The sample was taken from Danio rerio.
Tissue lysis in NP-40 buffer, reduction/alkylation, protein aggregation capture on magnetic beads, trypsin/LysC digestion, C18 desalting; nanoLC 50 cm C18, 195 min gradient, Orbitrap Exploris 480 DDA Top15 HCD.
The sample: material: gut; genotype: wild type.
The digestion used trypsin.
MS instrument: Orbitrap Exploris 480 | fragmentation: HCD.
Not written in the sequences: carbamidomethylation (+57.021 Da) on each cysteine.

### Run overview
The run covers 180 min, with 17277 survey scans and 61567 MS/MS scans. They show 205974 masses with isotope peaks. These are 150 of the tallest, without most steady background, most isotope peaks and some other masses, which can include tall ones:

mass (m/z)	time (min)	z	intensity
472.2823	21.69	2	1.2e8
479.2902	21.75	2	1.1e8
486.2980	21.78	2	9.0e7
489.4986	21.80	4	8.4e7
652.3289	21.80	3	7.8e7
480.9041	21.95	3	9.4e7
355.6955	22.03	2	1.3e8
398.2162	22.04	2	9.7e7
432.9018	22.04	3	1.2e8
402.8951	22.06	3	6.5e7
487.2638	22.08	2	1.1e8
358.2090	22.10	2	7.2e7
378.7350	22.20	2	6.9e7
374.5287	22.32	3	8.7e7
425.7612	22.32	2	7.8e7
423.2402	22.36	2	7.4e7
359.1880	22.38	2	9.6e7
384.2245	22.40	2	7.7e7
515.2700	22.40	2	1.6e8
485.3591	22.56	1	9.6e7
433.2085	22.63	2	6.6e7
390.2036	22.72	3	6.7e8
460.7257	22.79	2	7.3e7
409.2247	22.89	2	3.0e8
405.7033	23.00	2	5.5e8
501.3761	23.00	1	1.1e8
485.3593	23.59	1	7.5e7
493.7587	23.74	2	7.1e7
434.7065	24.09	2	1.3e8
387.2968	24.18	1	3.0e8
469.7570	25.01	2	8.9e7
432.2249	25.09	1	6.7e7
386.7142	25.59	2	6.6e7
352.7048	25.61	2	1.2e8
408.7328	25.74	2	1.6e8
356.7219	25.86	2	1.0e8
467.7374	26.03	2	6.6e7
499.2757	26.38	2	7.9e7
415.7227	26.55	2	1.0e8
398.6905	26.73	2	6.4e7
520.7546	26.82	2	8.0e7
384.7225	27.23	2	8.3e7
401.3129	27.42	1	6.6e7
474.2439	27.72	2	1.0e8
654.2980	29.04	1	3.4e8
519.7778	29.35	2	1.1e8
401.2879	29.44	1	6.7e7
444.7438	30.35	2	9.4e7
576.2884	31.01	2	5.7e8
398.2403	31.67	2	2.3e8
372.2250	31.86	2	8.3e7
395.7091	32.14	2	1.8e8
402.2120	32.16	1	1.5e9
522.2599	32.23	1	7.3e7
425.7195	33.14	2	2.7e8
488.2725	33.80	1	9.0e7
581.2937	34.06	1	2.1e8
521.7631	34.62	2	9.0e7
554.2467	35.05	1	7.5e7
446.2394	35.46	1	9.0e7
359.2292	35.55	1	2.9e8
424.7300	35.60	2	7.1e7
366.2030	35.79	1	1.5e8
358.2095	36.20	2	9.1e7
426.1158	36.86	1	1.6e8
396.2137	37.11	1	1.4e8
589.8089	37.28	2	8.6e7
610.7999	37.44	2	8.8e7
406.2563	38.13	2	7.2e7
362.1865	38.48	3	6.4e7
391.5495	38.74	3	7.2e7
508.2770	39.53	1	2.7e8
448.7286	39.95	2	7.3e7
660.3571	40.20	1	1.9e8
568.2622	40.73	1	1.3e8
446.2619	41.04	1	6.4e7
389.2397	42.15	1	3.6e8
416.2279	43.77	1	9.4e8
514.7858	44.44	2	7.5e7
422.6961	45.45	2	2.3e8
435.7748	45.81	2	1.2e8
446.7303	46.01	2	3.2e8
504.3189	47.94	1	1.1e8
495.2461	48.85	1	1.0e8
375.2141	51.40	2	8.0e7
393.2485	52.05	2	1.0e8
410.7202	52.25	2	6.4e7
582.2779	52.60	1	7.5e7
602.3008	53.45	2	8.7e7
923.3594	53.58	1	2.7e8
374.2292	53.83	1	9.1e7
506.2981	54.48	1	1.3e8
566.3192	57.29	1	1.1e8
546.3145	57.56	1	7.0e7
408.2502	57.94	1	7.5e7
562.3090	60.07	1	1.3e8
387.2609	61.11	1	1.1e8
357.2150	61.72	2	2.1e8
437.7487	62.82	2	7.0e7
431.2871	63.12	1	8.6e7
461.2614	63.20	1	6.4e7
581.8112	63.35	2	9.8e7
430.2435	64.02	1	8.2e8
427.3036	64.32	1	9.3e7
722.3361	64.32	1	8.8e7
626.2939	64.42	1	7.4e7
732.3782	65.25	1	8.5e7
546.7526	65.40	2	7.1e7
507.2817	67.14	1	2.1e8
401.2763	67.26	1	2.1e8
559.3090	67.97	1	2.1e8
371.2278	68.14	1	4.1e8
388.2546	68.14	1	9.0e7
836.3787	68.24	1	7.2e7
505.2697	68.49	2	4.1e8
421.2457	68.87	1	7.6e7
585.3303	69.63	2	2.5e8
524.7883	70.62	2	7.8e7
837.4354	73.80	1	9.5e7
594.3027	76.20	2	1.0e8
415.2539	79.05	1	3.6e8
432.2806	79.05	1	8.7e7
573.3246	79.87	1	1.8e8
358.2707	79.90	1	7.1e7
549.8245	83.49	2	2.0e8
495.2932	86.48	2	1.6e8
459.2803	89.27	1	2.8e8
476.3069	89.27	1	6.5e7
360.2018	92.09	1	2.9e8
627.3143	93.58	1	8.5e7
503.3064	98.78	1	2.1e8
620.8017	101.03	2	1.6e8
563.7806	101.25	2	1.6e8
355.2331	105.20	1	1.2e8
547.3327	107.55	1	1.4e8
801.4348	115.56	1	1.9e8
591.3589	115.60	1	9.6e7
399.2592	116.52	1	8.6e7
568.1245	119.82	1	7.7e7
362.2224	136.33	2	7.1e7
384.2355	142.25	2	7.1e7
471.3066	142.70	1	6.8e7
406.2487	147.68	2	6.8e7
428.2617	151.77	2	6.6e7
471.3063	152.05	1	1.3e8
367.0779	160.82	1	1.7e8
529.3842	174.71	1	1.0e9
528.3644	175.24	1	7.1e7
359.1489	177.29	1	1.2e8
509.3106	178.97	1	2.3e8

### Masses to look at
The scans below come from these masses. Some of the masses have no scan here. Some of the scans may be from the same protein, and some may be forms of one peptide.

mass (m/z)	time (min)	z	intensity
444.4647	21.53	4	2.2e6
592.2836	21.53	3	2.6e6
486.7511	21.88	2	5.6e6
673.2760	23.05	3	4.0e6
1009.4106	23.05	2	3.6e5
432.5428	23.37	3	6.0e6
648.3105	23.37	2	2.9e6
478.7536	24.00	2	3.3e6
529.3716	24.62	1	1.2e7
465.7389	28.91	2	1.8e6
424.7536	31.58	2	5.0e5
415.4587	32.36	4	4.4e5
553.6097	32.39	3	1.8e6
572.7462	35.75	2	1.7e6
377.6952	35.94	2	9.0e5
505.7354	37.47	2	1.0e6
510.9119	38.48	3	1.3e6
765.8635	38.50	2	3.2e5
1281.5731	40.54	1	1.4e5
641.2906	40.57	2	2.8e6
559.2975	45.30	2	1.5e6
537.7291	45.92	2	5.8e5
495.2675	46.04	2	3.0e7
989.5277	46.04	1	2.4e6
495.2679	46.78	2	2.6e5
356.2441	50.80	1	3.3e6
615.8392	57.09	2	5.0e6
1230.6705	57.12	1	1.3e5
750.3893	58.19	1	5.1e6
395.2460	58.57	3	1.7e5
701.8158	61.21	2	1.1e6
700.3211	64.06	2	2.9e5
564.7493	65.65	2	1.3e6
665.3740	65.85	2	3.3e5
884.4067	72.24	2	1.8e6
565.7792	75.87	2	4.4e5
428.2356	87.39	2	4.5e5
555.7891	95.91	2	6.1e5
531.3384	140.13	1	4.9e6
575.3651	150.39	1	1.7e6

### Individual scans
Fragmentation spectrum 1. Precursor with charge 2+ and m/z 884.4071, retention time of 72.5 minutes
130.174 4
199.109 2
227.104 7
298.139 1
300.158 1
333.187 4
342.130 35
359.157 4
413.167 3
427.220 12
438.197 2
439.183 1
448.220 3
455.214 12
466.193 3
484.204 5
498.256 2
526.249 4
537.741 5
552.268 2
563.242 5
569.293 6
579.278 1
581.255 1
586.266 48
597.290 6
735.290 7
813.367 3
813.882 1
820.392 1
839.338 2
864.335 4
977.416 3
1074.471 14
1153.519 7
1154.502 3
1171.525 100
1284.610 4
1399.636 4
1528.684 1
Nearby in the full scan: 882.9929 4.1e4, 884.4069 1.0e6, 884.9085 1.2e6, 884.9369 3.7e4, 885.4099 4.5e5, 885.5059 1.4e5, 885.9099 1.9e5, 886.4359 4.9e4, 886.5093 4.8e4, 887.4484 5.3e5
Peak labels: 333.187 [y3 +ASR]; 448.220 [y4 +D]; 563.242 [y5 +D]; 735.290 [y7 +GD]; 864.335 [y8 +E]; 977.416 [y9 +L]; 1074.471 [y10 +P]; 537.741 [y10++]; 1171.525 [y11 +P]; 586.266 [y11++]; 1284.610 [y12 +I]; 1399.636 [y13 +D]; 1528.684 [y14 +E]; 813.367 [y15++ +P]; 484.204 [b5]; 597.290 [b6 +I]; 1153.519 [y11-H2O]; 1154.502 [y11-NH3]; 466.193 [b5-H2O]; 579.278 [b6-H2O]; 569.293 [a6]; 199.109 [int. PE-CO]; 227.104 [int. PE]; 298.139 [int. APE]; 300.158 [int. LEG]; 342.130 [int. PED]; 413.167 [int. APED]; 455.214 [int. PEDI]; 552.268 [int. PEDIP]
Suggested sequence: AAPEDIPPLEGDDDASR
Reliability: 0.99
Protein: Heat shock protein HSP 90-beta (hsp90ab1, O57521)

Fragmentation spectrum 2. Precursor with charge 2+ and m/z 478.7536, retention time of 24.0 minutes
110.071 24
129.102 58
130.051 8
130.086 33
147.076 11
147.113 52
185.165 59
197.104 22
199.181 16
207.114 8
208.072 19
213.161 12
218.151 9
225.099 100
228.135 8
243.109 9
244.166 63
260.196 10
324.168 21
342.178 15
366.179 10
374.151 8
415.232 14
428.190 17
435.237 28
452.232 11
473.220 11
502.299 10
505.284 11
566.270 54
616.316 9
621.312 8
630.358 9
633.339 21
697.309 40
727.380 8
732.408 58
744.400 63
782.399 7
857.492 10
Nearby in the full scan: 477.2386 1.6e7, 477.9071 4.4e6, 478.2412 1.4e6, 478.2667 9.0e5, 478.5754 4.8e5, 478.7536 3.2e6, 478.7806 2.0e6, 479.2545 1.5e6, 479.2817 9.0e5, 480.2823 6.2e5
Peak labels: 147.113 [y1 +K]; 260.196 [y2 +I]; 505.284 [y4 +NM]; 633.339 [y5 +Q]; 732.408 [y6 +V]; 435.237 [y7++ +H]; 225.099 [b2 +SH]; 324.168 [b3 +V]; 566.270 [b5 +QN]; 697.309 [b6 +M]; 129.102 [y1-H2O]; 130.086 [y1-NH3]; 616.316 [y5-NH3]; 197.104 [a2]; 228.135 [int. VQ]; 243.109 [int. QN]; 342.178 [int. VQN]; 374.151 [int. QNM]; 473.220 [int. VQNM]; 110.071 [imm H]
Suggested sequence: SHVQNMIK
Reliability: 0.99
Protein: Large ribosomal subunit protein uL6 (rpl9, Q6DRM3)

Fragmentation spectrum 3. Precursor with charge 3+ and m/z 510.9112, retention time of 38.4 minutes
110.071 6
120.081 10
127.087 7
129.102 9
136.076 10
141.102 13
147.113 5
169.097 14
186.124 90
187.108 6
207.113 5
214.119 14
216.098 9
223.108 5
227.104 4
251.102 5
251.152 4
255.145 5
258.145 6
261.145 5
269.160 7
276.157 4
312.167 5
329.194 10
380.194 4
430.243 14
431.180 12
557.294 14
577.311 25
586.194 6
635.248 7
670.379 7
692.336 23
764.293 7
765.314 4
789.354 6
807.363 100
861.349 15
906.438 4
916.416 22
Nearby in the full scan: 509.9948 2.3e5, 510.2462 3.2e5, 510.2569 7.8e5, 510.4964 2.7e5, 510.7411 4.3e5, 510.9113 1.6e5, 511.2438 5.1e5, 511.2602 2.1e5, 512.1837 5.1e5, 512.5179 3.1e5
Peak labels: 147.113 [y1 +K]; 276.157 [y2 +E]; 635.248 [y5 +DED]; 764.293 [y6 +E]; 861.349 [y7 +P]; 431.180 [y7++]; 258.145 [b2 +KE]; 557.294 [b5 +GLE]; 670.379 [b6 +L]; 129.102 [y1-H2O]
Suggested sequence: KEGLELPEDEDEK
Reliability: 0.90
Protein: Heat shock protein HSP 90-beta (hsp90ab1, O57521)

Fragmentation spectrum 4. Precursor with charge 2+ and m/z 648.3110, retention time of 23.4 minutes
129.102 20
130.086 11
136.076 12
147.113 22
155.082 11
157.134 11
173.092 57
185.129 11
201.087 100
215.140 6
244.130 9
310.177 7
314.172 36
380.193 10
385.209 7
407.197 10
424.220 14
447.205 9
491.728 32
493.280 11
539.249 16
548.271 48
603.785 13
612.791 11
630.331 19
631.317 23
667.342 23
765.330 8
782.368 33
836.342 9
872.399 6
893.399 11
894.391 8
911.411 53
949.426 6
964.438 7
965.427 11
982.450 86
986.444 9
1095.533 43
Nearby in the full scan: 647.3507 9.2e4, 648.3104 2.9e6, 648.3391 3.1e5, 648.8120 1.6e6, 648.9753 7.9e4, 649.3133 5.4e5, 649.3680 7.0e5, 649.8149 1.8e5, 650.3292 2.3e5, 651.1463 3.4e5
Peak labels: 147.113 [y1 +K]; 310.177 [y2 +Y]; 424.220 [y3 +N]; 539.249 [y4 +D]; 667.342 [y5 +K]; 782.368 [y6 +D]; 911.411 [y7 +E]; 982.450 [y8 +A]; 491.728 [y8++]; 1095.533 [y9 +L]; 548.271 [y9++]; 612.791 [y10++ +E]; 201.087 [b2 +AE]; 314.172 [b3 +L]; 385.209 [b4 +A]; 872.399 [b8]; 986.444 [b9 +N]; 129.102 [y1-H2O]; 130.086 [y1-NH3]; 407.197 [y3-NH3]; 893.399 [y7-H2O]; 894.391 [y7-NH3]; 447.205 [y7-H2O++]; 964.438 [y8-H2O]; 965.427 [y8-NH3]; 603.785 [y10-H2O++]; 173.092 [a2]; 157.134 [int. LA-CO]; 185.129 [int. LA]; 244.130 [int. DK]; 136.076 [imm Y]
Suggested sequence: AELAEDKDNYK
Reliability: 0.99
Protein: Heat shock protein HSP 90-beta (hsp90ab1, O57521)

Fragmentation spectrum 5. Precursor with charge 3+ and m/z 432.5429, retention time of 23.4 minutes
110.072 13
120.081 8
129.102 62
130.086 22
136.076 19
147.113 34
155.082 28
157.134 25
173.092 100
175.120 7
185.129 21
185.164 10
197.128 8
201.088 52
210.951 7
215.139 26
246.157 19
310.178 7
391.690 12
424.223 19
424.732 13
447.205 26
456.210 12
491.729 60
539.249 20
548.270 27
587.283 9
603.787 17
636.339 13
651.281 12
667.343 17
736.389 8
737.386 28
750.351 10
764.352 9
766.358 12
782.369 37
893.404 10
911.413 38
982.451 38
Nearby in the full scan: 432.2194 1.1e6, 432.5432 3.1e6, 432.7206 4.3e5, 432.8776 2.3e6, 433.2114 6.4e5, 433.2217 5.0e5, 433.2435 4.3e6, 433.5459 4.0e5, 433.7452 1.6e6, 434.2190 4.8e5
The same neutral mass as scan 4, in a different charge state and at about the same time. The peaks in common include scan 4's y3, y4, y5, y6, y7, y8, y8++ and y9++.
Peak labels: 147.113 [y1 +K]; 310.178 [y2 +Y]; 424.223 [y3 +N]; 539.249 [y4 +D]; 667.343 [y5 +K]; 782.369 [y6 +D]; 391.690 [y6++]; 911.413 [y7 +E]; 456.210 [y7++]; 982.451 [y8 +A]; 491.729 [y8++]; 548.270 [y9++ +L]; 201.088 [b2 +AE]; 129.102 [y1-H2O]; 130.086 [y1-NH3]; 764.352 [y6-H2O]; 893.404 [y7-H2O]; 447.205 [y7-H2O++]; 603.787 [y10-H2O++]; 173.092 [a2]; 157.134 [int. LA-CO]; 185.129 [int. LA]; 136.076 [imm Y]
Suggested sequence: AELAEDKDNYK
Reliability: 0.99
Protein: Heat shock protein HSP 90-beta (hsp90ab1, O57521)

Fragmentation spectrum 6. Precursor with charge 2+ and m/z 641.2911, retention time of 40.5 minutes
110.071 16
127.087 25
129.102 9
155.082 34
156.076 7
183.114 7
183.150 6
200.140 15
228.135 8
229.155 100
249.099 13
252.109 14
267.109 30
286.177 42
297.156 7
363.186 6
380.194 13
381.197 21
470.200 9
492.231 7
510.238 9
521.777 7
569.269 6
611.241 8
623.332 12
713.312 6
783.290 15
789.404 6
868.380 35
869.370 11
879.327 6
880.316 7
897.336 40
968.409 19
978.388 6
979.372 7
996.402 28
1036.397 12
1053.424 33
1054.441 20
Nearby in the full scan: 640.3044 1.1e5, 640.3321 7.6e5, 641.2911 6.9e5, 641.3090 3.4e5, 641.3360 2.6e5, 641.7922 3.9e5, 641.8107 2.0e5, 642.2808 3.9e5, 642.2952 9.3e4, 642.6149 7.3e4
Peak labels: 229.155 [y2 +PL]; 286.177 [y3 +G]; 252.109 [b2 +HN]; 611.241 [b5 +EET]; 783.290 [b7 +GD]; 897.336 [b8 +N]; 996.402 [b9 +V]; 1053.424 [b10 +G]; 879.327 [b8-H2O]; 978.388 [b9-H2O]; 979.372 [b9-NH3]; 1036.397 [b10-NH3]; 968.409 [a9]; 127.087 [int. GP-CO]; 155.082 [int. GP]; 110.071 [imm H]
Suggested sequence: HNEETGDNVGPL
Reliability: 0.99
Protein: Uncharacterized protein LOC541492 (zgc:110843, Q58EB0)

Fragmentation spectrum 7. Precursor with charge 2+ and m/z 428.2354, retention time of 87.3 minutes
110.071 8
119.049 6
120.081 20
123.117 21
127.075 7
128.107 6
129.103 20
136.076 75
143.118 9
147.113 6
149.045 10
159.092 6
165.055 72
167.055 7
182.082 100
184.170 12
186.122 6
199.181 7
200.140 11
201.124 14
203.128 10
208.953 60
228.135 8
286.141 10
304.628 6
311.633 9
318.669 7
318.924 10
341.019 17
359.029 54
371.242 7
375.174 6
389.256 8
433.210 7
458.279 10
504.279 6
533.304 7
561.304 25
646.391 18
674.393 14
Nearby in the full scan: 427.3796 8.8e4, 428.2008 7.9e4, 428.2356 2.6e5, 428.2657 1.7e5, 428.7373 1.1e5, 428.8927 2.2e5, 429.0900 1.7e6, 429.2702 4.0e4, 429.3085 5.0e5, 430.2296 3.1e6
Peak labels: 182.082 [y1 +Y]; 389.256 [b3 +KFL]; 504.279 [b4 +D]; 561.304 [b5 +G]; 674.393 [b6 +I]; 371.242 [b3-H2O]; 646.391 [a6]; 286.141 [int. LDG]; 433.210 [int. FLDG]; 120.081 [imm F]; 136.076 [imm Y]
Suggested sequence: KFLDGIY
Reliability: 0.95
Protein: Large ribosomal subunit protein uL6 (rpl9, Q6DRM3)

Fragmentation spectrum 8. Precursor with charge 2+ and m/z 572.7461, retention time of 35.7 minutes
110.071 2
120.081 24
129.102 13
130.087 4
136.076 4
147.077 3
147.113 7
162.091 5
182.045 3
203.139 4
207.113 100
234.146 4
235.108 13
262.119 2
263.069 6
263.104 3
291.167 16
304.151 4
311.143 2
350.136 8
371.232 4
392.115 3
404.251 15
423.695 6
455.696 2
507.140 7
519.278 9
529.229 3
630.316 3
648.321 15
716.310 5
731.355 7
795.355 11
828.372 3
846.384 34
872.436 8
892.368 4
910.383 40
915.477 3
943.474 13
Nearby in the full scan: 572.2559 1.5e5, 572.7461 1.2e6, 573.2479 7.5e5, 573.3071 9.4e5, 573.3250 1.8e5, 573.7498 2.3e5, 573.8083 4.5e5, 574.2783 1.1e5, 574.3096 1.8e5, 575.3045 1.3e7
Peak labels: 147.113 [y1 +K]; 234.146 [y2 +S]; 291.167 [y3 +G]; 404.251 [y4 +I]; 519.278 [y5 +D]; 648.321 [y6 +E]; 795.355 [y7 +M[Oxidation]]; 910.383 [y8 +D]; 455.696 [y8++]; 529.229 [y9++ +F]; 235.108 [b2 +SF]; 350.136 [b3 +D]; 129.102 [y1-H2O]; 130.087 [y1-NH3]; 630.316 [y6-H2O]; 731.355 [y7-CH4SO]; 846.384 [y8-CH4SO]; 892.368 [y8-H2O]; 423.695 [y8-CH4SO++]; 207.113 [a2]; 263.069 [int. DM[Oxidation]]; 263.104 [int. FD]; 392.115 [int. DM[Oxidation]E]; 507.140 [int. DM[Oxidation]ED]; 120.081 [imm F]
Suggested sequence: SFDM[Oxidation]EDIGSK
Reliability: 0.99
Protein: Uncharacterized protein LOC541492 (zgc:110843, Q58EB0)

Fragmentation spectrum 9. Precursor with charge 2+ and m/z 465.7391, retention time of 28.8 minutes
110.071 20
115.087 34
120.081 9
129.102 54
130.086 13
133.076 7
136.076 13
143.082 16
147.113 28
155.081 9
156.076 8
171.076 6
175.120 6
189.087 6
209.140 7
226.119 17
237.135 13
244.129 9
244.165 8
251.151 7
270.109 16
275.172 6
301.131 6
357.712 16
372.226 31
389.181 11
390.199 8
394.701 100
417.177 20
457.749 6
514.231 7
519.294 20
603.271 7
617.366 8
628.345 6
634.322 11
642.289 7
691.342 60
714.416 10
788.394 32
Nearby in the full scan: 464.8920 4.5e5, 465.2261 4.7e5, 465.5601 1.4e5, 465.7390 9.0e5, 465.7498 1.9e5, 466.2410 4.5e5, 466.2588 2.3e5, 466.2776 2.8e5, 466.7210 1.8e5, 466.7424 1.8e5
Peak labels: 147.113 [y1 +K]; 275.172 [y2 +Q]; 372.226 [y3 +P]; 519.294 [y4 +F]; 634.322 [y5 +D]; 691.342 [y6 +G]; 788.394 [y7 +P]; 394.701 [y7++]; 143.082 [b2 +AA]; 129.102 [y1-H2O]; 130.086 [y1-NH3]; 115.087 [a2]; 155.081 [int. PG]; 226.119 [int. PQ]; 270.109 [int. PGD]; 417.177 [int. PGDF]; 514.231 [int. PGDFP]; 642.289 [int. PGDFPQ]; 120.081 [imm F]
Suggested sequence: AAPGDFPQK
Reliability: 0.99
Protein: Transducin beta-like protein 2 isoform X1 (tbl2, A0AC58GIX7)

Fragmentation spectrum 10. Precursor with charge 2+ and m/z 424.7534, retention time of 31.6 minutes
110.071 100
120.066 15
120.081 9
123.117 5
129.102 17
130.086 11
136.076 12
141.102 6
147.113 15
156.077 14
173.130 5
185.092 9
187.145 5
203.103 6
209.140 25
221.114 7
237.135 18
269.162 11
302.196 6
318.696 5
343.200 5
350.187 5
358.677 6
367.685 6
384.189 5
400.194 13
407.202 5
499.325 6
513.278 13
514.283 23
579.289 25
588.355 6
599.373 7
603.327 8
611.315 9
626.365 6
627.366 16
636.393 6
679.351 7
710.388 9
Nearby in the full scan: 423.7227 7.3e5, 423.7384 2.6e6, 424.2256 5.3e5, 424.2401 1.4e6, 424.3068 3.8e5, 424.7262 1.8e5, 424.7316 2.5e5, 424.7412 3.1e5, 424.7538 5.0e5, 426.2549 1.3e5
Peak labels: 147.113 [y1 +K]; 499.325 [y5]; 318.696 [y6++ +H]; 350.187 [b3 +[Acetyl]-AVH]; 407.202 [b4 +G]; 603.327 [b6 +PV]; 129.102 [y1-H2O]; 130.086 [y1-NH3]; 110.071 [imm H]
Suggested sequence: [Acetyl]-AVHGPVVK
Reliability: 0.99
Protein: Eukaryotic translation initiation factor 3 subunit F (eif3f, A0A8M1NXK7)

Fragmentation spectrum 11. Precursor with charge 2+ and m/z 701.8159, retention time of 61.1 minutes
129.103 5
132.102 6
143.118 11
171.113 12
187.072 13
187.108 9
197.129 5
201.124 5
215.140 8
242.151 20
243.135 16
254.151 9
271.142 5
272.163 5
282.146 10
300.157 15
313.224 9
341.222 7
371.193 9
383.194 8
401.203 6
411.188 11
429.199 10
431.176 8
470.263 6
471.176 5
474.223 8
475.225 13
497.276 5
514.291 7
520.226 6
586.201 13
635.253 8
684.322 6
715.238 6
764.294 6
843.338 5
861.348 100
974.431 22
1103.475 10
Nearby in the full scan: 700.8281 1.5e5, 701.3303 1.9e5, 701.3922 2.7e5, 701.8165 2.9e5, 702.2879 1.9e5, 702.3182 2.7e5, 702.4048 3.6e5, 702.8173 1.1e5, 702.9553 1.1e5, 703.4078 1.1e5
Relative to scan 3, this peptide measures about 128.09 Da lighter. The peaks in common include that scan's y5, y6, y7 and y7++. Shifted by that mass: that scan's b5 to 429.199 (b4 here).
Peak labels: 520.226 [y4]; 635.253 [y5 +D]; 764.294 [y6 +E]; 861.348 [y7 +P]; 431.176 [y7++]; 974.431 [y8 +L]; 1103.475 [y9 +E]; 187.072 [b2 +EG]; 300.157 [b3 +L]; 429.199 [b4 +E]; 129.103 [y1-H2O]; 843.338 [y7-H2O]; 282.146 [b3-H2O]; 411.188 [b4-H2O]; 272.163 [a3]; 401.203 [a4]; 143.118 [int. GL-CO]; 171.113 [int. GL]; 215.140 [int. LE-CO]; 243.135 [int. LE]; 471.176 [int. PEDE]; 586.201 [int. PEDED]; 715.238 [int. PEDEDE]
Suggested sequence: EGLELPEDEDEK
Reliability: 0.99
Protein: Heat shock protein HSP 90-beta (hsp90ab1, O57521)

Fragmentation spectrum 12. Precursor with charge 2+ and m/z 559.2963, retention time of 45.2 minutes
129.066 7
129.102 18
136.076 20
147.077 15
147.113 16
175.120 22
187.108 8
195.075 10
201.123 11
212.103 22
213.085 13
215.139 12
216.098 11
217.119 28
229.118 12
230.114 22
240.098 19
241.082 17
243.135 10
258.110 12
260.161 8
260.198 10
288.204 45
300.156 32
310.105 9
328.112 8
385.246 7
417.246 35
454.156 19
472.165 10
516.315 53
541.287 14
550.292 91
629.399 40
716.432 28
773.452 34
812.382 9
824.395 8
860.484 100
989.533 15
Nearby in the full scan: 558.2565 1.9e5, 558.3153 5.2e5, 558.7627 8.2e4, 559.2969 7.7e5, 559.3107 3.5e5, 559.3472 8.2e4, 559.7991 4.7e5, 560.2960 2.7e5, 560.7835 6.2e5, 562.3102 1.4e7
Peak labels: 175.120 [y1 +R]; 288.204 [y2 +I]; 417.246 [y3 +E]; 516.315 [y4 +V]; 629.399 [y5 +L]; 716.432 [y6 +S]; 773.452 [y7 +G]; 860.484 [y8 +S]; 989.533 [y9 +E]; 258.110 [b2 +QE]; 240.098 [b2-H2O]; 241.082 [b2-NH3]; 328.112 [b3-NH3]; 472.165 [b5-NH3]; 812.382 [b8-H2O]; 230.114 [a2]; 550.292 [precursor-H2O++]; 201.123 [int. SL]; 215.139 [int. EI-CO]; 229.118 [int. VE]; 243.135 [int. EI]
Suggested sequence: QESGSLVEIR
Reliability: 0.99
Protein: Large ribosomal subunit protein uL6 (rpl9, Q6DRM3)

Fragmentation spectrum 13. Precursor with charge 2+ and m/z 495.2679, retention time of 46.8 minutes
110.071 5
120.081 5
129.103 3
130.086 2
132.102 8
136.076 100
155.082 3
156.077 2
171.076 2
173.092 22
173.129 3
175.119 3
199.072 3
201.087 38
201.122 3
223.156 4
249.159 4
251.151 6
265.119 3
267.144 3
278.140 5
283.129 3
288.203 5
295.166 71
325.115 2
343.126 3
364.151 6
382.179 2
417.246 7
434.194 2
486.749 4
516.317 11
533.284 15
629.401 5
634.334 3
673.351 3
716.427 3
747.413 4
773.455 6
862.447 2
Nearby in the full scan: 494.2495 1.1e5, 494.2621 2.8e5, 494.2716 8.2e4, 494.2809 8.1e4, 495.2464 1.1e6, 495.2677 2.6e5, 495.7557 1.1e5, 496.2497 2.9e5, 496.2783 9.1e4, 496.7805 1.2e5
Compared with scan 12, this peptide measures about 128.06 Da lighter. Recurring here: scan 12's y1, y2, y3, y4, y5, y6 and y7.
Peak labels: 175.119 [y1 +R]; 288.203 [y2 +I]; 417.246 [y3 +E]; 516.317 [y4 +V]; 629.401 [y5 +L]; 716.427 [y6 +S]; 773.455 [y7 +G]; 199.072 [b2-H2O]; 343.126 [b4-H2O]; 486.749 [precursor-NH3++]
Suggested sequence: ESGSLVEIR
Reliability: 0.90
Protein: Large ribosomal subunit protein uL6 (rpl9, Q6DRM3)

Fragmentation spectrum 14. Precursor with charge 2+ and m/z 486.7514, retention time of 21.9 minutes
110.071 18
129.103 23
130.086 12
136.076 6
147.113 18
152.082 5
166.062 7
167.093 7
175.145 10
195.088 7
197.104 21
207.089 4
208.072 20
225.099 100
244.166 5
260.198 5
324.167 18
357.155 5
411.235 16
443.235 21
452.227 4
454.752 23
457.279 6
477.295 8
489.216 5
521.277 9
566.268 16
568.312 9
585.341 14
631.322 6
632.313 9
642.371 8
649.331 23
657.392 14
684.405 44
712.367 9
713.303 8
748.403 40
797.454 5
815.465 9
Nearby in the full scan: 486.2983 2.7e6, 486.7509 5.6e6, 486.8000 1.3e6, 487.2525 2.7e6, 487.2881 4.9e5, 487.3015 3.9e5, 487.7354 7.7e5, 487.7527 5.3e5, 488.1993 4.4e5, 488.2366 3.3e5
Against scan 2, this peptide measures about 16.00 Da heavier. Shared peaks include scan 2's b2, b3, b5, y1 and y2. Moved by the same mass, divided by the ion's charge: scan 2's b6 to 713.303, y4 to 521.277, y5 to 649.331, y6 to 748.403, y7++ to 443.235.
Peak labels: 147.113 [y1 +K]; 260.198 [y2 +I]; 521.277 [y4 +NM[Oxidation]]; 649.331 [y5 +Q]; 748.403 [y6 +V]; 443.235 [y7++ +H]; 225.099 [b2 +SH]; 324.167 [b3 +V]; 452.227 [b4 +Q]; 566.268 [b5 +N]; 713.303 [b6 +M[Oxidation]]; 357.155 [b6++]; 129.103 [y1-H2O]; 130.086 [y1-NH3]; 457.279 [y4-CH4SO]; 632.313 [y5-NH3]; 684.405 [y6-CH4SO]; 411.235 [y7-CH4SO++]; 207.089 [b2-H2O]; 197.104 [a2]; 454.752 [precursor-CH4SO++]; 489.216 [int. VQNM[Oxidation]]; 110.071 [imm H]
Suggested sequence: SHVQNM[Oxidation]IK
Reliability: 0.99
Protein: Large ribosomal subunit protein uL6 (rpl9, Q6DRM3)

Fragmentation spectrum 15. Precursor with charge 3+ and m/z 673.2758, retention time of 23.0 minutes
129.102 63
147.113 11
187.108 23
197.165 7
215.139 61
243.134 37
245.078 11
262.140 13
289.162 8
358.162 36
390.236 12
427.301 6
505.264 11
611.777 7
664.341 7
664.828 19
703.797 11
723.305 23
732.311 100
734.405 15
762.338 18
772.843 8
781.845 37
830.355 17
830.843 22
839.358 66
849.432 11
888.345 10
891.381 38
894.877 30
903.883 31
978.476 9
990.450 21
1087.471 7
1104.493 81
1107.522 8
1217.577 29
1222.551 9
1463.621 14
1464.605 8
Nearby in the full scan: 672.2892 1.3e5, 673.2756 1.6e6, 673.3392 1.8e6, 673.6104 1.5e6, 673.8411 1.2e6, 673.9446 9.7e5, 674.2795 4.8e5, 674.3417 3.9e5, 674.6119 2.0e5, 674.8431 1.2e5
Peak labels: 147.113 [y1 +K]; 262.140 [y2 +D]; 390.236 [y3 +K]; 505.264 [y4 +D]; 734.405 [y6 +TK]; 849.432 [y7 +D]; 978.476 [y8 +E]; 1107.522 [y9 +E]; 1222.551 [y10 +D]; 611.777 [y10++]; 888.345 [y15++]; 243.134 [b2 +IE]; 358.162 [b3 +D]; 129.102 [y1-H2O]; 187.108 [y3-NH3++]; 703.797 [y12-H3PO4++]; 1463.621 [y13-H3PO4]; 732.311 [y13-H3PO4++]; 781.845 [y14-H3PO4++]; 839.358 [y15-H3PO4++]; 903.883 [y16-H3PO4++]; 215.139 [a2]; 245.078 [int. ED]
Suggested sequence: IEDVGS[Phospho]DDEEDTKDKDK
Reliability: 0.98
Protein: Heat shock protein HSP 90-beta (hsp90ab1, O57521)

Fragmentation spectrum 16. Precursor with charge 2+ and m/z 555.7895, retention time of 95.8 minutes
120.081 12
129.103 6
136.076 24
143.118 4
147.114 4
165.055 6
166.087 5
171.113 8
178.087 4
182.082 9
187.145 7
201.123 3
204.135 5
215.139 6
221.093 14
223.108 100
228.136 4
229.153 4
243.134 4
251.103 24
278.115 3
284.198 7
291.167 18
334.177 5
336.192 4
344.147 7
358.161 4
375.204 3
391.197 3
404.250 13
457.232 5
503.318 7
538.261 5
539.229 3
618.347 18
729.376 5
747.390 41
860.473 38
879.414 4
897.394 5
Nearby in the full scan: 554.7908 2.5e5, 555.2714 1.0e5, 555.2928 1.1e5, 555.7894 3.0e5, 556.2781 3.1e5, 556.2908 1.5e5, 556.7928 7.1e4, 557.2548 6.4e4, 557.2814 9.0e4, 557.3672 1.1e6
Peak labels: 147.114 [y1 +K]; 204.135 [y2 +G]; 291.167 [y3 +S]; 404.250 [y4 +L]; 503.318 [y5 +V]; 618.347 [y6 +D]; 747.390 [y7 +E]; 860.473 [y8 +I]; 251.103 [b2 +SY]; 129.103 [y1-H2O]; 729.376 [y7-H2O]; 223.108 [a2]; 336.192 [a3]; 201.123 [int. LS]; 215.139 [int. IE-CO]; 243.134 [int. IE]; 344.147 [int. EDV]; 358.161 [int. IED]; 457.232 [int. IEDV]; 136.076 [imm Y]
Suggested sequence: SYIEDVLSGK
Reliability: 0.99
Protein: Eukaryotic translation initiation factor 3 subunit F (eif3f, A0A8M1NXK7)

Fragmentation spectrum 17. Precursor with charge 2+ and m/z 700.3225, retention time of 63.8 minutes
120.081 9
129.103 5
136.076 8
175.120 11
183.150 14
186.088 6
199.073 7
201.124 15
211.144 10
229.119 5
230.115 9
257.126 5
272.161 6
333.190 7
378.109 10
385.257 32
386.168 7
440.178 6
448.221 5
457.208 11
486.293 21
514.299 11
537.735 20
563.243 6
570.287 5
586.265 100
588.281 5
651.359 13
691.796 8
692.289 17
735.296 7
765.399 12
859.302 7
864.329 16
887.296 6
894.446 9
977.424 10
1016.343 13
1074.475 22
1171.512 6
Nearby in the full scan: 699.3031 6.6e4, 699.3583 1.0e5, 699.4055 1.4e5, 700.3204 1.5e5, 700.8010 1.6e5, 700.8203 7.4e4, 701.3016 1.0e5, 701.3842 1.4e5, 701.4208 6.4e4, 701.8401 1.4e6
Against scan 1, the neutral mass is about 368.17 Da lighter. Recurring here: scan 1's y5, y7, y8, y9, y10, y10++, y11 and y11++. Shifted by that mass: that scan's b6 to 229.119 (b2 here).
Peak labels: 175.120 [y1 +R]; 333.190 [y3 +AS]; 448.221 [y4 +D]; 563.243 [y5 +D]; 735.296 [y7 +GD]; 864.329 [y8 +E]; 977.424 [y9 +L]; 1074.475 [y10 +P]; 537.735 [y10++]; 1171.512 [y11 +P]; 586.265 [y11++]; 229.119 [b2 +DI]; 201.124 [a2]; 691.796 [precursor-NH3++]; 183.150 [int. IP-CO]; 211.144 [int. IP]
Suggested sequence: DIPPLEGDDDASR
Reliability: 0.99
Protein: Heat shock protein HSP 90-beta (hsp90ab1, O57521)

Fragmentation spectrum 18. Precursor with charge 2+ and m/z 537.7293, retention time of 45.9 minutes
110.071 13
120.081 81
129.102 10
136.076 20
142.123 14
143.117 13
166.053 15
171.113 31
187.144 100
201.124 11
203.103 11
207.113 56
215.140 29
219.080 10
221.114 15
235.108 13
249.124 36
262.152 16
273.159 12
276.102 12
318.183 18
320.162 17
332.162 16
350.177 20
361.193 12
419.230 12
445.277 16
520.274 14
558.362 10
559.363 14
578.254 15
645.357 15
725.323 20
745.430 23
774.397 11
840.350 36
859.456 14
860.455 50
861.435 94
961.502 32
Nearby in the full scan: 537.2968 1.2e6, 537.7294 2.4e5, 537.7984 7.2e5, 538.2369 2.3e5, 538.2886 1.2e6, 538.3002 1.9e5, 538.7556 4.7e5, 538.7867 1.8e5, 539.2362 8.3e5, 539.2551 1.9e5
Peak labels: 262.152 [y2 +SR]; 578.254 [y5 +SND]; 725.323 [y6 +F]; 840.350 [y7 +D]; 235.108 [b2 +SF]; 207.113 [a2]; 120.081 [imm F]
Suggested sequence: SFDFSNDSR
Reliability: 0.80
Protein: Transducin beta-like protein 2 isoform X1 (tbl2, A0AC58GIX7), if the peptide is right

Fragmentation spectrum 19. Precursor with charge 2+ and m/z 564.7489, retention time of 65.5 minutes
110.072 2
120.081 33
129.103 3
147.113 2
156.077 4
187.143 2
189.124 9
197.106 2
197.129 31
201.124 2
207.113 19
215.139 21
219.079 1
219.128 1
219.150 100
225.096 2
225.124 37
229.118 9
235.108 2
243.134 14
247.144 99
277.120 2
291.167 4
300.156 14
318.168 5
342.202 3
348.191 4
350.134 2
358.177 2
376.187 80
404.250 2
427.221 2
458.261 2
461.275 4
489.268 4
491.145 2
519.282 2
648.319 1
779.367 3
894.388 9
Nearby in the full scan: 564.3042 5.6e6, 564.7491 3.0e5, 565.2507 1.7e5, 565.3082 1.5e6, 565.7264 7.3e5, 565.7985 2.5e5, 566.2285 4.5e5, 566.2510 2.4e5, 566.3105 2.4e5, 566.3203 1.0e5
Relative to scan 8, this peptide measures about 15.99 Da lighter. Recurring here: scan 8's b2, b3, y1, y3, y4, y5 and y6. Moved by the same mass: that scan's y7 to 779.367, y8 to 894.388.
Peak labels: 147.113 [y1 +K]; 291.167 [y3 +GS]; 404.250 [y4 +I]; 519.282 [y5 +D]; 648.319 [y6 +E]; 779.367 [y7 +M]; 894.388 [y8 +D]; 235.108 [b2 +SF]; 350.134 [b3 +D]; 129.103 [y1-H2O]; 207.113 [a2]; 120.081 [imm F]
Suggested sequence: SFDMEDIGSK
Reliability: 0.90
Protein: Uncharacterized protein LOC541492 (zgc:110843, Q58EB0)

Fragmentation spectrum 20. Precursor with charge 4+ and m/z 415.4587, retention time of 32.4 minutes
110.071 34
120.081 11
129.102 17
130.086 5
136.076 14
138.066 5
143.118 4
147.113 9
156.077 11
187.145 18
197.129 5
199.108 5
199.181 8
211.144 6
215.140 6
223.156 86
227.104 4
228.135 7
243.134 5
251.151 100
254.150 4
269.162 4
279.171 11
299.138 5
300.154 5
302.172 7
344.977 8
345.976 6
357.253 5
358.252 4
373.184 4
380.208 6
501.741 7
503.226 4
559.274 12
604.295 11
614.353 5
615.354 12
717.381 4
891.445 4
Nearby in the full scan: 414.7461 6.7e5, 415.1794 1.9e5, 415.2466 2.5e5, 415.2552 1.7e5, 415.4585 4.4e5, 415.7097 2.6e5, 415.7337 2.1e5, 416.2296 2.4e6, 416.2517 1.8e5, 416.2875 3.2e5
Relative to scan 11, this peptide measures about 256.19 Da heavier. Recurring here: that scan's b3. Moved by the same mass, divided by the ion's charge: scan 11's y5 to 891.445 (y7 here), y7++ to 559.274 (y9++ here).
Peak labels: 147.113 [y1 +K]; 891.445 [y7]; 559.274 [y9++ +PE]; 373.184 [y9+++]; 300.154 [b3 +EGL]; 129.102 [y1-H2O]; 130.086 [y1-NH3]; 501.741 [y8-H2O++]
Suggested sequence: EGLELPEDEDEKKK
Reliability: 0.90
Protein: Heat shock protein HSP 90-beta (hsp90ab1, O57521)

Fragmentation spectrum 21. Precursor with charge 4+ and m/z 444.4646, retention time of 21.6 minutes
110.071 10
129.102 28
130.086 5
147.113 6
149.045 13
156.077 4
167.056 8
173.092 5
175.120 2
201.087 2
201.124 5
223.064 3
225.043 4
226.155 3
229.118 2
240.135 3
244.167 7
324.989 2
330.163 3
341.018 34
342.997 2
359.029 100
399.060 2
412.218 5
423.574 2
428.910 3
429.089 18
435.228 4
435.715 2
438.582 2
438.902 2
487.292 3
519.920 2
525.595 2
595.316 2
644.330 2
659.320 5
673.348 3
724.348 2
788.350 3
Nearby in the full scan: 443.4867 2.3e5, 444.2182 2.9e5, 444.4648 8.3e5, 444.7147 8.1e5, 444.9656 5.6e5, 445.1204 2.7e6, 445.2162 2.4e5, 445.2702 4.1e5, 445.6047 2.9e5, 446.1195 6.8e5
Peak labels: 147.113 [y1 +K]; 244.167 [y2 +P]; 487.292 [y4 +DK]; 673.348 [y6 +GE]; 659.320 [y11++]; 525.595 [y13+++ +KE]; 201.087 [b2 +AE]; 129.102 [y1-H2O]; 130.086 [y1-NH3]; 226.155 [y2-H2O]; 173.092 [a2]
Suggested sequence: AEKEEKEEEGEDKPK
Reliability: 0.90
Protein: Heat shock protein HSP 90-beta (hsp90ab1, O57521)

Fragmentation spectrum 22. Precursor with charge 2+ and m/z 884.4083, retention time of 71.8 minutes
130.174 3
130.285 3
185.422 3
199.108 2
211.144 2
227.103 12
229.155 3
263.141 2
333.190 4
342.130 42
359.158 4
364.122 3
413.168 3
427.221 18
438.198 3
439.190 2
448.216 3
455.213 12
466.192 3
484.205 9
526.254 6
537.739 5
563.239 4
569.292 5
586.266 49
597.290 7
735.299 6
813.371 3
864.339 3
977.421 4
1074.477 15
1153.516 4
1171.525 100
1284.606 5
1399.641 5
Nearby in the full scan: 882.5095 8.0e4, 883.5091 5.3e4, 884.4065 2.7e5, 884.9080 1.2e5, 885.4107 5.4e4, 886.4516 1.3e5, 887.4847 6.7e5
Same precursor as scan 1. The peaks in common include scan 1's y9, y10, y10++, y11, y11++, y12, y13 and y15++.
Peak labels: 333.190 [y3 +ASR]; 448.216 [y4 +D]; 563.239 [y5 +D]; 735.299 [y7 +GD]; 864.339 [y8 +E]; 977.421 [y9 +L]; 1074.477 [y10 +P]; 537.739 [y10++]; 1171.525 [y11 +P]; 586.266 [y11++]; 1284.606 [y12 +I]; 1399.641 [y13 +D]; 813.371 [y15++ +PE]; 484.205 [b5]; 597.290 [b6 +I]; 1153.516 [y11-H2O]; 466.192 [b5-H2O]; 569.292 [a6]; 199.108 [int. PE-CO]; 211.144 [int. IP]; 227.103 [int. PE]; 342.130 [int. PED]; 413.168 [int. APED]; 455.213 [int. PEDI]
Suggested sequence: AAPEDIPPLEGDDDASR
Reliability: 0.99
Protein: Heat shock protein HSP 90-beta (hsp90ab1, O57521)

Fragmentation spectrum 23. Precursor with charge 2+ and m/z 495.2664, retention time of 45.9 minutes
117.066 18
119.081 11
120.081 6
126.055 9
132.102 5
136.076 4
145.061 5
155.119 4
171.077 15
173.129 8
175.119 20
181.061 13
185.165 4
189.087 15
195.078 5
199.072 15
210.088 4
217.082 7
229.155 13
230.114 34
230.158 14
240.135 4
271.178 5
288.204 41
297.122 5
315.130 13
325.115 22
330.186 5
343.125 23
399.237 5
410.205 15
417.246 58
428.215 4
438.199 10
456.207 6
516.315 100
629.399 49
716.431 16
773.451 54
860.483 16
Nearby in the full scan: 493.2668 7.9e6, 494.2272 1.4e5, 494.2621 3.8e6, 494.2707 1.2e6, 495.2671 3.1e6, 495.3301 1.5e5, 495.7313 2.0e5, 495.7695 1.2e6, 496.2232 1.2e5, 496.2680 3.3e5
Same precursor as scan 13. Shared peaks include scan 13's y1, y2, y3, y4, y5, y6 and y7.
Peak labels: 175.119 [y1 +R]; 288.204 [y2 +I]; 417.246 [y3 +E]; 516.315 [y4 +V]; 629.399 [y5 +L]; 716.431 [y6 +S]; 773.451 [y7 +G]; 860.483 [y8 +S]; 217.082 [b2 +ES]; 271.178 [y2-NH3]; 399.237 [y3-H2O]; 199.072 [b2-H2O]; 343.125 [b4-H2O]; 456.207 [b5-H2O]; 189.087 [a2]; 117.066 [int. SG-CO]; 145.061 [int. SG]
Suggested sequence: ESGSLVEIR
Reliability: 0.99
Protein: Large ribosomal subunit protein uL6 (rpl9, Q6DRM3)

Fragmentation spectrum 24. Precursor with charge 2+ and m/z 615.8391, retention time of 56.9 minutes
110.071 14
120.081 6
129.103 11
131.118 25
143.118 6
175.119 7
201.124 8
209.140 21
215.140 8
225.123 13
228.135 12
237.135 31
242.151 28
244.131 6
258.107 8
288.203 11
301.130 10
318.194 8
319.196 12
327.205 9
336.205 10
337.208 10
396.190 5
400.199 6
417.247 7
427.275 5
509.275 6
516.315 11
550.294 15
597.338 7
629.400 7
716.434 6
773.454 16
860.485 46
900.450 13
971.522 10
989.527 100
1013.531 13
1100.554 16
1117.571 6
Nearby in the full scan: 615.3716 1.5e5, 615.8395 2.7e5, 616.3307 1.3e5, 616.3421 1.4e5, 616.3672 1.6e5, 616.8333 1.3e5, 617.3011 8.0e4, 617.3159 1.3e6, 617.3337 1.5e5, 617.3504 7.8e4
Relative to scan 12, the neutral mass is about 113.09 Da heavier. Recurring here: that scan's y2, y3, y4, y5, y6, y7, y8 and y9.
Peak labels: 175.119 [y1 +R]; 288.203 [y2 +I]; 417.247 [y3 +E]; 516.315 [y4 +V]; 629.400 [y5 +L]; 716.434 [y6 +S]; 773.454 [y7 +G]; 860.485 [y8 +S]; 989.527 [y9 +E]; 242.151 [b2 +IQ]; 971.522 [y9-H2O]; 1100.554 [y10-NH3]; 550.294 [y10-H2O++]; 225.123 [b2-NH3]; 201.124 [int. SL]; 258.107 [int. QE]
Suggested sequence: IQESGSLVEIR
Reliability: 0.99
Protein: Large ribosomal subunit protein uL6 (rpl9, Q6DRM3)

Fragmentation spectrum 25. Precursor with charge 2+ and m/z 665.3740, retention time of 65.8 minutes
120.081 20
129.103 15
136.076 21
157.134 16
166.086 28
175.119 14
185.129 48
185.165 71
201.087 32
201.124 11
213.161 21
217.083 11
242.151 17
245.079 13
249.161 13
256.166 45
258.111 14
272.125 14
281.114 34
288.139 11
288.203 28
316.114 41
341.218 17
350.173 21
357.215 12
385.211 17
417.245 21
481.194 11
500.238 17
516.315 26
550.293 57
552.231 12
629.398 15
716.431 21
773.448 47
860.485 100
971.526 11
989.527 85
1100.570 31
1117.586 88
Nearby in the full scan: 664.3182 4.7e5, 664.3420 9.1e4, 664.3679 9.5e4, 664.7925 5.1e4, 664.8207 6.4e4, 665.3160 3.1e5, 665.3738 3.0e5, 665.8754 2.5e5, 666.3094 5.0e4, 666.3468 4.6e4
Relative to scan 24, the neutral mass is about 99.07 Da heavier. Shared peaks include scan 24's y2, y3, y4, y5, y6, y7, y8 and y9. Moved by the same mass: that scan's b2 to 341.218 (b3 here).
Peak labels: 175.119 [y1 +R]; 288.203 [y2 +I]; 417.245 [y3 +E]; 516.315 [y4 +V]; 629.398 [y5 +L]; 716.431 [y6 +S]; 773.448 [y7 +G]; 860.485 [y8 +S]; 989.527 [y9 +E]; 1117.586 [y10 +Q]; 213.161 [b2 +VI]; 341.218 [b3 +Q]; 550.293 [y10-H2O++]; 185.165 [a2]; 201.124 [int. SL]; 217.083 [int. ES]; 242.151 [int. IQ]; 258.111 [int. QE]; 357.215 [int. GSLV]
Suggested sequence: VIQESGSLVEIR
Reliability: 0.99
Protein: Large ribosomal subunit protein uL6 (rpl9, Q6DRM3)

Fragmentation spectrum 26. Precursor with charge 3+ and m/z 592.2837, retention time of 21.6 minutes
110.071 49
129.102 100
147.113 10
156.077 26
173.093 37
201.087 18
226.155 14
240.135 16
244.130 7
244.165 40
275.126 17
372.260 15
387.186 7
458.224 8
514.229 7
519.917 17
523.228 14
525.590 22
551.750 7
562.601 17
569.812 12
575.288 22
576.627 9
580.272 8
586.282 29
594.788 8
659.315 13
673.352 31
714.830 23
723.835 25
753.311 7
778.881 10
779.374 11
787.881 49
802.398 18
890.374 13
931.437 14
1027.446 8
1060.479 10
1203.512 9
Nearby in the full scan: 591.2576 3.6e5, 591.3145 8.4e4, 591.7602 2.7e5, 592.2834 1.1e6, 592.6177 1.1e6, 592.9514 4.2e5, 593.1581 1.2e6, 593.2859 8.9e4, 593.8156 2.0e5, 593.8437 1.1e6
The same neutral mass as scan 21, in a different charge state and at about the same time. Recurring here: that scan's b2, y1, y2, y6, y11++ and y13+++.
Peak labels: 147.113 [y1 +K]; 244.165 [y2 +P]; 372.260 [y3 +K]; 673.352 [y6 +GED]; 802.398 [y7 +E]; 931.437 [y8 +E]; 1060.479 [y9 +E]; 594.788 [y10++ +K]; 659.315 [y11++ +E]; 723.835 [y12++ +E]; 787.881 [y13++ +K]; 525.590 [y13+++]; 201.087 [b2 +AE]; 458.224 [b4 +KE]; 551.750 [b9++]; 129.102 [y1-H2O]; 226.155 [y2-H2O]; 714.830 [y12-H2O++]; 778.881 [y13-H2O++]; 779.374 [y13-NH3++]; 173.093 [a2]; 586.282 [precursor-H2O+++]; 244.130 [int. DK]; 387.186 [int. EKE]
Suggested sequence: AEKEEKEEEGEDKPK
Reliability: 0.99
Protein: Heat shock protein HSP 90-beta (hsp90ab1, O57521)

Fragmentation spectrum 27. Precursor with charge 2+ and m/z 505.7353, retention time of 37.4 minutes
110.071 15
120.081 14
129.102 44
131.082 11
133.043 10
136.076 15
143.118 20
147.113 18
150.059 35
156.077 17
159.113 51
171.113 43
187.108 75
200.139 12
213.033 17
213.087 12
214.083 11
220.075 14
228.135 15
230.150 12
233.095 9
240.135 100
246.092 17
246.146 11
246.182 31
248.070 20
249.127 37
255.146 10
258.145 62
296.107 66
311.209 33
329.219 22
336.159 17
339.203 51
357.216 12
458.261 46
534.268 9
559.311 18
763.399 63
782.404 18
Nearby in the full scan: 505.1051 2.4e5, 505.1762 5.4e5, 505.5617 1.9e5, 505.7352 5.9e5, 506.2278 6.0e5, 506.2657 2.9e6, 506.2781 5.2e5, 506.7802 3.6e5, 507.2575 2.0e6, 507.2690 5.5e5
Peak labels: 147.113 [y1 +K]; 246.182 [y2 +V]; 458.261 [y4 +PD]; 559.311 [y5 +T]; 763.399 [y7 +GF]; 248.070 [b2 +SC]; 129.102 [y1-H2O]; 220.075 [a2]; 120.081 [imm F]; 133.043 [imm C(cam)]
Suggested sequence: SCGFTPDVK
Reliability: 0.99
Protein: Transducin beta-like protein 2 isoform X1 (tbl2, A0AC58GIX7)

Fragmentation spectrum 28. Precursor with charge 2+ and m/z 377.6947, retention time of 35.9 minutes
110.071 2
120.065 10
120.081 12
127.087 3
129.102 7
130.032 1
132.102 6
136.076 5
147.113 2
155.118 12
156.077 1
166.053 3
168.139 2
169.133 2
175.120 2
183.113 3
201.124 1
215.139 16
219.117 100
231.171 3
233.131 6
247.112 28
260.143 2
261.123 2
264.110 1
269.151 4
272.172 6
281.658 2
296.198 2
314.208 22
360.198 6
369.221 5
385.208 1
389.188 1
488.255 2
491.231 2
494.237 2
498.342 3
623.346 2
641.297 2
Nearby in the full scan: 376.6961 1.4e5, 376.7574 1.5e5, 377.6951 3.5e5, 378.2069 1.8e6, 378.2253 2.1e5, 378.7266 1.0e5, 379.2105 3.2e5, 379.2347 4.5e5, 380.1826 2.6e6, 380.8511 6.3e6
Peak labels: nothing assigned
Suggested sequence: unknown

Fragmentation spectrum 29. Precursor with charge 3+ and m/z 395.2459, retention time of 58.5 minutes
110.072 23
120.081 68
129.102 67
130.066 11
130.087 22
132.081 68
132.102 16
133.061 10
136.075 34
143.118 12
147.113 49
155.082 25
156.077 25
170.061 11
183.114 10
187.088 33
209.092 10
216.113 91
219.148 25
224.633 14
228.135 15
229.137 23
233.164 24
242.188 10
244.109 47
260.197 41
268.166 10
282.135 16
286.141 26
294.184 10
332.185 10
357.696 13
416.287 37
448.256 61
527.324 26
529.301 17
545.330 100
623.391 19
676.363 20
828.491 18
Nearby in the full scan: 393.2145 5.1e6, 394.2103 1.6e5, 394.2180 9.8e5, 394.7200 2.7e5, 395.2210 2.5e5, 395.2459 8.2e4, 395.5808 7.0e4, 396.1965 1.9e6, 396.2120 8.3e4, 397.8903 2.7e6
Peak labels: 147.113 [y1 +K]; 294.184 [y2 +F]; 448.256 [y4 +PG]; 224.633 [y4++]; 828.491 [y8]; 228.135 [b2 +LN]; 623.391 [b6]; 129.102 [y1-H2O]; 130.087 [y1-NH3]; 268.166 [int. PGL]; 120.081 [imm F]
Suggested sequence: LNKPGLIPGFK
Reliability: 0.99
Protein: Uncharacterized protein LOC541492 (zgc:110843, Q58EB0)

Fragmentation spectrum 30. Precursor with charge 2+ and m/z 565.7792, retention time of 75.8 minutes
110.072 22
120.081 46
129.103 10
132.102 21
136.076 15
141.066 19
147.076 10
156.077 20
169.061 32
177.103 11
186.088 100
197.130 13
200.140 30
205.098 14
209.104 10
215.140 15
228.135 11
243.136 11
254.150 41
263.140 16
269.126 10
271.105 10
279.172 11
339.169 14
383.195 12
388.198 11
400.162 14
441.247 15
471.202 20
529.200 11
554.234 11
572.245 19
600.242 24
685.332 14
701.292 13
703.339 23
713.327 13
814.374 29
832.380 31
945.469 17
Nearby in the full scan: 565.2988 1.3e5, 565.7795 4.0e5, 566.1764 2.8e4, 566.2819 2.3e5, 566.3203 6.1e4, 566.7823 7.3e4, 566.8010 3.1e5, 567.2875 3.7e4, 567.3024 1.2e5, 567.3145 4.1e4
Peak labels: 132.102 [y1 +L]; 441.247 [y4 +HAT]; 703.339 [y6 +FD]; 832.380 [y7 +E]; 945.469 [y8 +I]; 186.088 [b2 +AN]; 215.140 [y2-H2O]; 685.332 [y6-H2O]; 814.374 [y7-H2O]; 169.061 [b2-NH3]; 200.140 [int. NI-CO]; 209.104 [int. HA]; 228.135 [int. NI]; 243.136 [int. IE]; 400.162 [int. FDH]; 471.202 [int. FDHA]; 110.072 [imm H]; 120.081 [imm F]
Suggested sequence: ANIEFDHATL
Reliability: 0.99
Protein: Transducin beta-like protein 2 isoform X1 (tbl2, A0AC58GIX7)

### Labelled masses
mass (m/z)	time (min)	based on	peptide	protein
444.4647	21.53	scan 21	AEKEEKEEEGEDKPK	hsp90ab1
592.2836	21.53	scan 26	AEKEEKEEEGEDKPK	hsp90ab1
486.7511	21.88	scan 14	SHVQNM[Oxidation]IK	rpl9
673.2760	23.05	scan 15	IEDVGS[Phospho]DDEEDTKDKDK	hsp90ab1
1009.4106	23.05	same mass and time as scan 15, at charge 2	IEDVGS[Phospho]DDEEDTKDKDK	hsp90ab1
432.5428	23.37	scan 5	AELAEDKDNYK	hsp90ab1
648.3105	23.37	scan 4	AELAEDKDNYK	hsp90ab1
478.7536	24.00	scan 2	SHVQNMIK	rpl9
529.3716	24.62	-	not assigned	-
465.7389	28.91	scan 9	AAPGDFPQK	tbl2
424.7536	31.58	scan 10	[Acetyl]-AVHGPVVK	eif3f
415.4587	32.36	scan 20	EGLELPEDEDEKKK	hsp90ab1
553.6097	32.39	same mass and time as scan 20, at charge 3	EGLELPEDEDEKKK	hsp90ab1
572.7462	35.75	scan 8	SFDM[Oxidation]EDIGSK	Uncharacterized protein LOC541492 (Q58EB0)
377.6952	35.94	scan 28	not assigned	-
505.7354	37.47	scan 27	SCGFTPDVK	tbl2
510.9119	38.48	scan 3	KEGLELPEDEDEK	hsp90ab1
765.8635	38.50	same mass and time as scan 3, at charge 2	KEGLELPEDEDEK	hsp90ab1
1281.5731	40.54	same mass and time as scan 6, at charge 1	HNEETGDNVGPL	Uncharacterized protein LOC541492 (Q58EB0)
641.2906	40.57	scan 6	HNEETGDNVGPL	Uncharacterized protein LOC541492 (Q58EB0)
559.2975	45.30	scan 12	QESGSLVEIR	rpl9
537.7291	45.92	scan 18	SFDFSNDSR (uncertain)	tbl2, if the peptide is right
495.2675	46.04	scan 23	ESGSLVEIR	rpl9
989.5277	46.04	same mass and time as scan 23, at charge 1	ESGSLVEIR	rpl9
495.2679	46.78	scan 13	ESGSLVEIR	rpl9
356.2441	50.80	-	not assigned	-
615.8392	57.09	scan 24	IQESGSLVEIR	rpl9
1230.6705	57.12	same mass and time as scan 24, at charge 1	IQESGSLVEIR	rpl9
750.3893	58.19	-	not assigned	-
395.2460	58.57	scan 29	LNKPGLIPGFK	Uncharacterized protein LOC541492 (Q58EB0)
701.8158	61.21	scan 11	EGLELPEDEDEK	hsp90ab1
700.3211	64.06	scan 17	DIPPLEGDDDASR	hsp90ab1
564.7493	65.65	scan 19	SFDMEDIGSK	Uncharacterized protein LOC541492 (Q58EB0)
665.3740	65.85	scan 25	VIQESGSLVEIR	rpl9
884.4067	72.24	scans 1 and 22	AAPEDIPPLEGDDDASR	hsp90ab1
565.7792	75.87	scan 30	ANIEFDHATL	tbl2
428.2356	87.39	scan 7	KFLDGIY	rpl9
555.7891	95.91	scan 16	SYIEDVLSGK	eif3f
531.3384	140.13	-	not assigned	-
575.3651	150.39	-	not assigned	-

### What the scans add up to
- Scans 1, 3, 4, 5, 11, 15, 17, 20, 21, 22 and 26: 8 peptides of Heat shock protein HSP 90-beta (hsp90ab1, O57521). These scans cover residues 234-265, 416-426, 537-551 and 704-720 of its 725 residues.
- Scans 2, 7, 12, 13, 14, 23, 24 and 25: 6 peptides of Large ribosomal subunit protein uL6 (rpl9, Q6DRM3). These scans cover residues 75-82, 104-115 and 174-180 of its 193 residues.
- Scans 6, 8, 19 and 29: 3 peptides of Uncharacterized protein LOC541492 (zgc:110843, Q58EB0). These scans cover residues 11-21, 72-81 and 103-114 of its 121 residues.
- Scans 9, 27 and 30: 3 peptides of Transducin beta-like protein 2 isoform X1 (tbl2, A0AC58GIX7). These scans cover residues 126-135, 172-180 and 240-248 of its 439 residues. Scan 18 may belong here too.
- Scans 10 and 16: 2 peptides of Eukaryotic translation initiation factor 3 subunit F (eif3f, A0A8M1NXK7). These scans cover residues 2-9 and 204-213 of its 273 residues.